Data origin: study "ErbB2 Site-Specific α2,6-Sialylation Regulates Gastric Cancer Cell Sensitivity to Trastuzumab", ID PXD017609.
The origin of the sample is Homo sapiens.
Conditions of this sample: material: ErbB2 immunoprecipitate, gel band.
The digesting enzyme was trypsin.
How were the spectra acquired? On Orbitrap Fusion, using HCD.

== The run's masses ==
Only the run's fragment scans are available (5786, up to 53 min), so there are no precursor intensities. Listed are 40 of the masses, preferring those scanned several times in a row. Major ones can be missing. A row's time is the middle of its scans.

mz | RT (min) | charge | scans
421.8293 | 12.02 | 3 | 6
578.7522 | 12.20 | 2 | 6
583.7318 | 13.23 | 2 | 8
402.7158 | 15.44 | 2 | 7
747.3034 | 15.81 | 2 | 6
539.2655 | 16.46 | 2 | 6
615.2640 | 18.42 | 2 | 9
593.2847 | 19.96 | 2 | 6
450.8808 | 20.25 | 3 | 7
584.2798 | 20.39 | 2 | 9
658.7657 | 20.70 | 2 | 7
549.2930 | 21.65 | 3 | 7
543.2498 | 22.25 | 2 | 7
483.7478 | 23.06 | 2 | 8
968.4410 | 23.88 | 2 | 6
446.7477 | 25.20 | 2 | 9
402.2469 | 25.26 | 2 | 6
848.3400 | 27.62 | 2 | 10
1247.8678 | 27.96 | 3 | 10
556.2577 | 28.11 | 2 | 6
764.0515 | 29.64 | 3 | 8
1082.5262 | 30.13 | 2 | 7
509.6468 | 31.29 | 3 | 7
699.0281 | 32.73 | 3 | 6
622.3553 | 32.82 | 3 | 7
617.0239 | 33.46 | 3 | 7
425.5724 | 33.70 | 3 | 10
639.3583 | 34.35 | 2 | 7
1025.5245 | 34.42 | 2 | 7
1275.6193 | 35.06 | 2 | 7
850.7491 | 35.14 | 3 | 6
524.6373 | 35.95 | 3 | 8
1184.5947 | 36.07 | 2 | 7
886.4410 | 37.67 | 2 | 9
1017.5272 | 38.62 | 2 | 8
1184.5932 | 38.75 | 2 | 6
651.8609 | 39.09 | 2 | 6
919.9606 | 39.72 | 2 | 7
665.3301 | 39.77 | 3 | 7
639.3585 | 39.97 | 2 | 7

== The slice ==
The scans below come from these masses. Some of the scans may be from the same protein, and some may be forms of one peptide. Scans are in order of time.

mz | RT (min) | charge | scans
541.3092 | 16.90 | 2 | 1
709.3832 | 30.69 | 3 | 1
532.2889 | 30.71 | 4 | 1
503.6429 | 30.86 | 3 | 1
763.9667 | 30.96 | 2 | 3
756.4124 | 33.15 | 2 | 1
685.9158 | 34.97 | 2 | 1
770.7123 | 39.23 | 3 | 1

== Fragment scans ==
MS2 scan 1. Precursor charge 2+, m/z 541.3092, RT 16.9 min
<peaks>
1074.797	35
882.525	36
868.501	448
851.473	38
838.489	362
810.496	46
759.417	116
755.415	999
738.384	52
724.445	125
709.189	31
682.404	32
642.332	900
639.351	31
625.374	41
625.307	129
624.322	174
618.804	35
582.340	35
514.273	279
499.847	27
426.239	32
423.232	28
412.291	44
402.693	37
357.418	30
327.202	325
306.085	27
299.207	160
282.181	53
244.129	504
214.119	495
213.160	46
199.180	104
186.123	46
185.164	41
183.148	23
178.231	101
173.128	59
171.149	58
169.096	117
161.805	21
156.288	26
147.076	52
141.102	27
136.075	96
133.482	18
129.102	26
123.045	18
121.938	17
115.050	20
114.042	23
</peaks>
Possible peptides: {"GGVLIQRNPQ": "99%"}
Protein: Receptor tyrosine-protein kinase erbB-2 (ERBB2, P04626)
Explained peaks: 115.050 b(2); 147.076 y(1); 185.164 internal-VL-CO; 186.123 a(3); 213.160 internal-VL; 214.119 b(3); 244.129 y(2); 299.207 a(4); 327.202 b(4); 426.239 y(7)-NH3²⁺; 514.273 y(4); 625.307 y(5)-NH3; 642.332 y(5); 724.445 b(7); 738.384 y(6)-NH3; 755.415 y(6); 810.496 a(8); 838.489 b(8); 851.473 y(7)-NH3; 868.501 y(7)

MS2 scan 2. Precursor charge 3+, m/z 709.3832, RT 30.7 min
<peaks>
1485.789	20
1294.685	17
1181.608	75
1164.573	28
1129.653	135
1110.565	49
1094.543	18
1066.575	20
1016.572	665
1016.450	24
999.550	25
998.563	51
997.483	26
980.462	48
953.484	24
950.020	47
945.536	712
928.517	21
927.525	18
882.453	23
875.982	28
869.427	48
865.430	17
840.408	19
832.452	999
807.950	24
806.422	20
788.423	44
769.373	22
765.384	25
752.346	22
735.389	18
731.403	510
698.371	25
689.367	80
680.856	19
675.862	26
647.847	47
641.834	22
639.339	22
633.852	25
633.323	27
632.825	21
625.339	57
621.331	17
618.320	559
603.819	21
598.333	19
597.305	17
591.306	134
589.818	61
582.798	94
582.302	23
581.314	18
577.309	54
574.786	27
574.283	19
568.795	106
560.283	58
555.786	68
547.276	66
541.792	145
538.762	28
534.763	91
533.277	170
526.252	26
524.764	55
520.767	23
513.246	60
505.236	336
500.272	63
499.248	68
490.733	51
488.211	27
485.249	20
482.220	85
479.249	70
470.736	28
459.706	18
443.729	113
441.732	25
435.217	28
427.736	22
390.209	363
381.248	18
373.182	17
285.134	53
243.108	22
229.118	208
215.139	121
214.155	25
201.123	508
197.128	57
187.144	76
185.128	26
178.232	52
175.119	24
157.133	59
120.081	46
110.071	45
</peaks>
Possible peptides: {"DIFHKNNQLALTLIDTNR": "99%"}
Protein: Receptor tyrosine-protein kinase erbB-2 (ERBB2, P04626)
Explained peaks: 110.071 Imm-H; 120.081 Imm-F; 157.133 internal-LA-CO; 175.119 y(1); 185.128 internal-LA; 187.144 internal-LT-CO; 197.128 internal-LT-H2O; 201.123 a(2); 215.139 internal-LT; 229.118 b(2); 243.108 internal-NQ; 285.134 internal-FH; 373.182 y(3)-NH3; 390.209 y(3); 435.217 b(7)²⁺; 485.249 a(4); 488.211 y(4)-NH3; 490.733 b(8)-NH3²⁺; 499.248 b(8)²⁺; 500.272 y(9)-NH3²⁺; 505.236 y(4); 513.246 b(4); 547.276 b(9)-NH3²⁺; 555.786 b(9)²⁺; 582.302 b(10)-H2O²⁺; 582.798 b(10)-NH3²⁺; 591.306 b(10)²⁺; 618.320 y(5); 639.339 b(11)-NH3²⁺; 647.847 b(11)²⁺; 689.367 b(12)-H2O²⁺; 698.371 b(12)²⁺; 731.403 y(6); 832.452 y(7); 869.427 b(7); 875.982 y(15)²⁺; 927.525 y(8)-H2O; 928.517 y(8)-NH3; 945.536 y(8); 980.462 b(8)-NH3; 997.483 b(8); 998.563 y(9)-H2O; 999.550 y(9)-NH3; 1016.572 y(9); 1110.565 b(9); 1129.653 y(10); 1164.573 b(10)-NH3; 1181.608 b(10); 1294.685 b(11); 1485.789 y(13)

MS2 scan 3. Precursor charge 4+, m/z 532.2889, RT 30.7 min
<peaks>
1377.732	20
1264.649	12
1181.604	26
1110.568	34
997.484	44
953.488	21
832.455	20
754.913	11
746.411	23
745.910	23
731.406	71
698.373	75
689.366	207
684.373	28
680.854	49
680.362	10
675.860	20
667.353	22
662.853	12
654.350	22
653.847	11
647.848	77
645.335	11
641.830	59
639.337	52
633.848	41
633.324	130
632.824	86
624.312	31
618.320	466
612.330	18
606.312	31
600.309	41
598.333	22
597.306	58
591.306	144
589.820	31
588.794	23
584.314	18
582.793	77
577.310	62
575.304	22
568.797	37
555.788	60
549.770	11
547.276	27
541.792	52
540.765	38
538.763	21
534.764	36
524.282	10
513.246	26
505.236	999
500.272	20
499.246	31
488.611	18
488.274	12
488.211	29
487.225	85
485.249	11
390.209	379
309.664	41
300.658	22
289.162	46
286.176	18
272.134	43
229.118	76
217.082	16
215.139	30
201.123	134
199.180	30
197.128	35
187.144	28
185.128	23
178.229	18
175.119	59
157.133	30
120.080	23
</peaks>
Same neutral mass as scan 2, in a different charge state and at about the same time. Recurring here: scan 2's b(11)²⁺, b(12)²⁺, y(1), y(3), y(4), y(5), y(6) and y(7).
Possible peptides: {"DIFHKNNQLALTLIDTNR": "99%"}
Protein: Receptor tyrosine-protein kinase erbB-2 (ERBB2, P04626)
Explained peaks: 120.080 Imm-F; 157.133 internal-LA-CO; 175.119 y(1); 185.128 internal-LA; 187.144 internal-LT-CO; 197.128 internal-LT-H2O; 201.123 a(2); 215.139 internal-LT; 217.082 internal-DT; 229.118 b(2); 272.134 y(2)-NH3; 286.176 internal-ALT; 289.162 y(2); 300.658 y(5)-H2O²⁺; 309.664 y(5)²⁺; 390.209 y(3); 485.249 a(4); 487.225 y(4)-H2O; 488.211 y(4)-NH3; 499.246 b(8)²⁺; 500.272 y(9)-NH3²⁺; 505.236 y(4); 513.246 b(4); 547.276 b(9)-NH3²⁺; 555.788 b(9)²⁺; 582.793 b(10)-NH3²⁺; 591.306 b(10)²⁺; 600.309 y(5)-H2O; 618.320 y(5); 624.312 b(5)-NH3; 639.337 b(11)-NH3²⁺; 647.848 b(11)²⁺; 689.366 b(12)-H2O²⁺; 698.373 b(12)²⁺; 731.406 y(6); 745.910 b(13)-H2O²⁺; 746.411 b(13)-H2O²⁺ isotope; 754.913 b(13)²⁺; 832.455 y(7); 997.484 b(8); 1110.568 b(9); 1181.604 b(10); 1377.732 b(12)-H2O

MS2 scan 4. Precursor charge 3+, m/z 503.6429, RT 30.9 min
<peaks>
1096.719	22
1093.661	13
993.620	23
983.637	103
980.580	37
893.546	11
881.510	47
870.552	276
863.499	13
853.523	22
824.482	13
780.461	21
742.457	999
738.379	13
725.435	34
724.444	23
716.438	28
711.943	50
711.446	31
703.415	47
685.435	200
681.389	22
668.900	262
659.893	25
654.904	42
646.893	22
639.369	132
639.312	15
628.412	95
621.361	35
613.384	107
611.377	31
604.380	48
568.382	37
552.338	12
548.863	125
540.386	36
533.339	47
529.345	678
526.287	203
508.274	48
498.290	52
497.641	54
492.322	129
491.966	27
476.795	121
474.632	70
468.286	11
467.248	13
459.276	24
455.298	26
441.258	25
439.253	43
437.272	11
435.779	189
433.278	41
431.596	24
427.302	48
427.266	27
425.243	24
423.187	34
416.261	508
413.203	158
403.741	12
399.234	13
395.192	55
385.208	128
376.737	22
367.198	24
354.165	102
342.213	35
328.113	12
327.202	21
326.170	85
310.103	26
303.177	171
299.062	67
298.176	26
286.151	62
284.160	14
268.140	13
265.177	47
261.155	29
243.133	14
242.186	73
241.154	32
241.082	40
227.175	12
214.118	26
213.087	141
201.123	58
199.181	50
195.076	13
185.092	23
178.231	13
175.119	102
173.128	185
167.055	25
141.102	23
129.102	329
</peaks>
Possible peptides: {"SLT[-18.0106]EILKGGVLIQR": "60%", "SLTE[-18.0106]ILKGGVLIQR": "30%"}
Protein: Receptor tyrosine-protein kinase erbB-2 (ERBB2, P04626)
Explained peaks, assuming the first: 173.128 a(2); 175.119 y(1); 185.092 internal-T[-18.0106]E-CO; 195.076 internal-T[-18.0106]E-H2O; 199.181 internal-IL-CO; 201.123 b(2); 213.087 internal-T[-18.0106]E; 214.118 internal-GGV; 227.175 internal-IL; 242.186 internal-LK; 243.133 internal-EI; 265.177 y(4)²⁺; 284.160 b(3); 286.151 y(2)-NH3; 303.177 y(2); 326.170 internal-LT[-18.0106]E; 327.202 internal-GGVL; 342.213 internal-KGGV; 385.208 a(4); 395.192 b(4)-H2O; 399.234 y(3)-NH3; 403.741 b(8)-H2O²⁺; 413.203 b(4); 416.261 y(3); 427.266 y(8)-NH3²⁺; 435.779 y(8)²⁺; 439.253 internal-LT[-18.0106]EI; 441.258 b(9)²⁺; 474.632 y(13)³⁺; 492.322 y(9)²⁺; 497.641 parent-H2O³⁺; 498.290 a(5); 508.274 b(5)-H2O; 526.287 b(5); 529.345 y(4); 548.863 y(10)²⁺; 604.380 y(11)-H2O²⁺; 611.377 a(6); 613.384 y(11)²⁺; 621.361 b(6)-H2O; 628.412 y(5); 639.369 b(6); 654.904 y(12)²⁺; 685.435 y(6); 711.446 y(13)²⁺; 711.943 y(13)²⁺ isotope; 725.435 y(7)-NH3; 742.457 y(7); 824.482 b(8); 853.523 y(8)-NH3; 863.499 b(9)-H2O; 870.552 y(8); 881.510 b(9); 980.580 b(10); 983.637 y(9); 1093.661 b(11); 1096.719 y(10)

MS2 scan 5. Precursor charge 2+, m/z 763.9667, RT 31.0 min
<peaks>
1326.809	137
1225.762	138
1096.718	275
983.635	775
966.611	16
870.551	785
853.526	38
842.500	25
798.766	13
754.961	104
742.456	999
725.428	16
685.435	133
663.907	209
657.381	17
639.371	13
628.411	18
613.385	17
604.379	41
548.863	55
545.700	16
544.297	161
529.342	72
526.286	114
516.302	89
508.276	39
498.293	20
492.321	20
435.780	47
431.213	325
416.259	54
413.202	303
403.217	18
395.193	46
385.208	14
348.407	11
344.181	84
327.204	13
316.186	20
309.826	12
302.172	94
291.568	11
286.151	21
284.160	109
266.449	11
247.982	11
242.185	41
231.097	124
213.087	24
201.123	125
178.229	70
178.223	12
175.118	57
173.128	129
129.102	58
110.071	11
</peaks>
Possible peptides: {"SLTEILKGGVLIQR": "99%"}
Protein: Receptor tyrosine-protein kinase erbB-2 (ERBB2, P04626)
Explained peaks: 173.128 a(2); 175.118 y(1); 201.123 b(2); 213.087 internal-TE-H2O; 231.097 internal-TE; 242.185 internal-LK; 284.160 b(3)-H2O; 286.151 y(2)-NH3; 302.172 b(3); 327.204 internal-GGVL; 344.181 internal-LTE; 403.217 a(4); 413.202 b(4)-H2O; 416.259 y(3); 431.213 b(4); 435.780 y(8)²⁺; 492.321 y(9)²⁺; 516.302 a(5); 526.286 b(5)-H2O; 529.342 y(4); 544.297 b(5); 548.863 y(10)²⁺; 613.385 y(11)²⁺; 628.411 y(5); 639.371 b(6)-H2O; 657.381 b(6); 663.907 y(12)²⁺; 685.435 y(6); 725.428 y(7)-NH3; 742.456 y(7); 754.961 parent-H2O²⁺; 842.500 b(8); 853.526 y(8)-NH3; 870.551 y(8); 966.611 y(9)-NH3; 983.635 y(9); 1096.718 y(10); 1225.762 y(11); 1326.809 y(12)

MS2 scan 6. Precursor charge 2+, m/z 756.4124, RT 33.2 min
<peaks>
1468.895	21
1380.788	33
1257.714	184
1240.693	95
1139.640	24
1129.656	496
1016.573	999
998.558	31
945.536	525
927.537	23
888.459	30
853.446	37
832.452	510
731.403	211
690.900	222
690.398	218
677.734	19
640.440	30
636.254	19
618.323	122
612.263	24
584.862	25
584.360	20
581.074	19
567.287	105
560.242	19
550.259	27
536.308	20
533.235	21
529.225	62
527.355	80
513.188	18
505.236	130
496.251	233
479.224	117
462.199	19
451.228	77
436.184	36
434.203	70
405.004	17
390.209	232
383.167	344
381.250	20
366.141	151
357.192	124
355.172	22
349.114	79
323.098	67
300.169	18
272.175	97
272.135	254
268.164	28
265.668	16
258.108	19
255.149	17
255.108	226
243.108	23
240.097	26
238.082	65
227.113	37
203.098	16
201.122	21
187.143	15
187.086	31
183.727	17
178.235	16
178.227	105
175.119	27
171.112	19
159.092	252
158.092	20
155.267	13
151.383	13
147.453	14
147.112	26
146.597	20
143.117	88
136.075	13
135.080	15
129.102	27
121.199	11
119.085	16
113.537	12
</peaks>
Compared with scan 3, this peptide measures about 614.32 Da lighter. The peaks in common include that scan's y(1), y(3), y(4), y(5), y(6) and y(7). Shifted by that mass: that scan's b(8) to 383.167 (b(3) here), b(9) to 496.251 (b(4) here), b(10) to 567.287 (b(5) here).
Possible peptides: {"[+26.0157]-NNQLALTLIDTNR": "70%"}
Protein: Receptor tyrosine-protein kinase erbB-2 (ERBB2, P04626), if the peptide is right
Explained peaks: 158.092 y(1)-NH3; 175.119 y(1); 227.113 a(2); 238.082 b(2)-NH3; 243.108 internal-NQ; 255.108 b(2); 272.135 y(2)-NH3; 355.172 a(3); 366.141 b(3)-NH3; 383.167 b(3); 390.209 y(3); 479.224 b(4)-NH3; 496.251 b(4); 505.236 y(4); 550.259 b(5)-NH3; 567.287 b(5); 618.323 y(5); 731.403 y(6); 832.452 y(7); 945.536 y(8); 998.558 y(9)-H2O; 1016.573 y(9); 1129.656 y(10); 1240.693 y(11)-NH3; 1257.714 y(11)

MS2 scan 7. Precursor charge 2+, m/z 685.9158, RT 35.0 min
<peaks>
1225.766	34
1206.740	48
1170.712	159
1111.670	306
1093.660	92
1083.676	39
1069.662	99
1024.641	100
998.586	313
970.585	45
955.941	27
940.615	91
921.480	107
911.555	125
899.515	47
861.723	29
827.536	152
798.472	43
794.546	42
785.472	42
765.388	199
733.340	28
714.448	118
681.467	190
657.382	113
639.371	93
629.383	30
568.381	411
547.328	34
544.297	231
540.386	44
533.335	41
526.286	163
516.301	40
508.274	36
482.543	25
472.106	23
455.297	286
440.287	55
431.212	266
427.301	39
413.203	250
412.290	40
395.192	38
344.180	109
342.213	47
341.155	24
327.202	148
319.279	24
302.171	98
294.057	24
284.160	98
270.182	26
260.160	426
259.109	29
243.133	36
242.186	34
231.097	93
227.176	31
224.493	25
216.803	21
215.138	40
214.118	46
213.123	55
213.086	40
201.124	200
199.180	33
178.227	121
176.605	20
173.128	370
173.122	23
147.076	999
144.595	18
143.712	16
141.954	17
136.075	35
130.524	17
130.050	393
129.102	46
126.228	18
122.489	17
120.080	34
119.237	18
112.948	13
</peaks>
Compared with scan 5, this peptide measures about 156.10 Da lighter. Shared peaks include scan 5's b(2), b(3), b(4), b(5) and b(6). Moved by the same mass: that scan's y(3) to 260.160 (y(2) here), y(8) to 714.448 (y(7) here), y(9) to 827.536 (y(8) here), y(10) to 940.615 (y(9) here), y(11) to 1069.662 (y(10) here).
Possible peptides: {"SLTEILKGGVLIQ": "99%"}
Protein: Receptor tyrosine-protein kinase erbB-2 (ERBB2, P04626)
Explained peaks: 130.050 y(1)-NH3; 147.076 y(1); 173.128 a(2); 199.180 internal-IL-CO; 201.124 b(2); 213.086 internal-TE-H2O; 214.118 internal-GGV; 215.138 internal-LT; 227.176 internal-IL; 231.097 internal-TE; 242.186 internal-LK; 243.133 y(2)-NH3; 260.160 y(2); 270.182 internal-GVL; 284.160 b(3)-H2O; 302.171 b(3); 327.202 internal-GGVL; 342.213 internal-KGGV; 344.180 internal-LTE; 412.290 internal-ILKG; 413.203 b(4)-H2O; 431.212 b(4); 516.301 a(5); 526.286 b(5)-H2O; 544.297 b(5); 547.328 b(11)-H2O²⁺; 629.383 a(6); 639.371 b(6)-H2O; 657.382 b(6); 714.448 y(7); 785.472 b(7); 827.536 y(8); 899.515 b(9); 940.615 y(9); 970.585 a(10); 998.586 b(10); 1069.662 y(10); 1083.676 a(11); 1093.660 b(11)-H2O; 1111.670 b(11); 1170.712 y(11); 1206.740 b(12)-H2O

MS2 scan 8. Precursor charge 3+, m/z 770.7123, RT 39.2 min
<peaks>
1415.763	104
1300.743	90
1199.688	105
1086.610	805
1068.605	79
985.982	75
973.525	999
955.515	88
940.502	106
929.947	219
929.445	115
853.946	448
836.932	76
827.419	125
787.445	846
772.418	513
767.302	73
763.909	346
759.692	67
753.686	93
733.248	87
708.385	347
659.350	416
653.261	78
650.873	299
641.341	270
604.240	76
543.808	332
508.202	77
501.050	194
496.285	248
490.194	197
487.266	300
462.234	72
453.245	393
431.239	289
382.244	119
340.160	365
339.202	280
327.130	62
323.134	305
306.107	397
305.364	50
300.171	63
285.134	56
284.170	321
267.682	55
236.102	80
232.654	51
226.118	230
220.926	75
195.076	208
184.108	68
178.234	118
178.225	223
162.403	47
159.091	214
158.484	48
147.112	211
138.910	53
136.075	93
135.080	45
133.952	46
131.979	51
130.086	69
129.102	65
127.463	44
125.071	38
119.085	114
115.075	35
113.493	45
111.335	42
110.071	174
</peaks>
Possible peptides: {"NPQLC[+47.9847]YQDTILWKDIFHK": "90%"}
Protein: Receptor tyrosine-protein kinase erbB-2 (ERBB2, P04626)
Explained peaks: 110.071 Imm-H; 129.102 y(1)-H2O; 130.086 y(1)-NH3; 136.075 Imm-Y; 147.112 y(1); 159.091 Imm-W; 184.108 a(2); 195.076 b(2)-NH3; 226.118 internal-PQ; 284.170 y(2); 285.134 internal-FH; 300.171 internal-LW; 323.134 b(3)-NH3; 339.202 internal-PQL; 340.160 b(3); 431.239 y(3); 453.245 b(4); 487.266 y(7)²⁺; 490.194 internal-PQLC[+47.9847]; 508.202 internal-YQDT; 543.808 y(8)²⁺; 604.240 b(5); 641.341 y(5)-H2O; 650.873 y(10)²⁺; 653.261 internal-PQLC[+47.9847]Y; 659.350 y(5); 708.385 y(11)²⁺; 763.909 y(12)-NH3²⁺; 767.302 b(6); 772.418 y(12)²⁺; 787.445 y(6); 853.946 y(13)²⁺; 929.445 y(14)²⁺; 929.947 y(14)²⁺ isotope; 955.515 y(7)-H2O; 973.525 y(7); 985.982 y(15)²⁺; 1068.605 y(8)-H2O; 1086.610 y(8); 1199.688 y(9); 1300.743 y(10); 1415.763 y(11)

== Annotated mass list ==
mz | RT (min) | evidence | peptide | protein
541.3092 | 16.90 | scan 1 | GGVLIQRNPQ | ERBB2
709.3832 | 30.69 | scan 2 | DIFHKNNQLALTLIDTNR | ERBB2
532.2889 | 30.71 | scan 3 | DIFHKNNQLALTLIDTNR | ERBB2
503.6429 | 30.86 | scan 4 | SLT[-18.0106]EILKGGVLIQR (site uncertain) | ERBB2
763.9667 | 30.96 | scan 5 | SLTEILKGGVLIQR | ERBB2
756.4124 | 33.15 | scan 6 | [+26.0157]-NNQLALTLIDTNR (uncertain) | ERBB2, if the peptide is right
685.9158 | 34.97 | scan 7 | SLTEILKGGVLIQ | ERBB2
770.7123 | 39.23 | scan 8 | NPQLC[+47.9847]YQDTILWKDIFHK | ERBB2

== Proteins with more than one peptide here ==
- Scans 1, 2, 3, 4, 5, 7 and 8: 5 peptides of Receptor tyrosine-protein kinase erbB-2 (ERBB2, P04626). These scans cover residues 144-188 of its 1255 residues. Scan 6 may belong here too.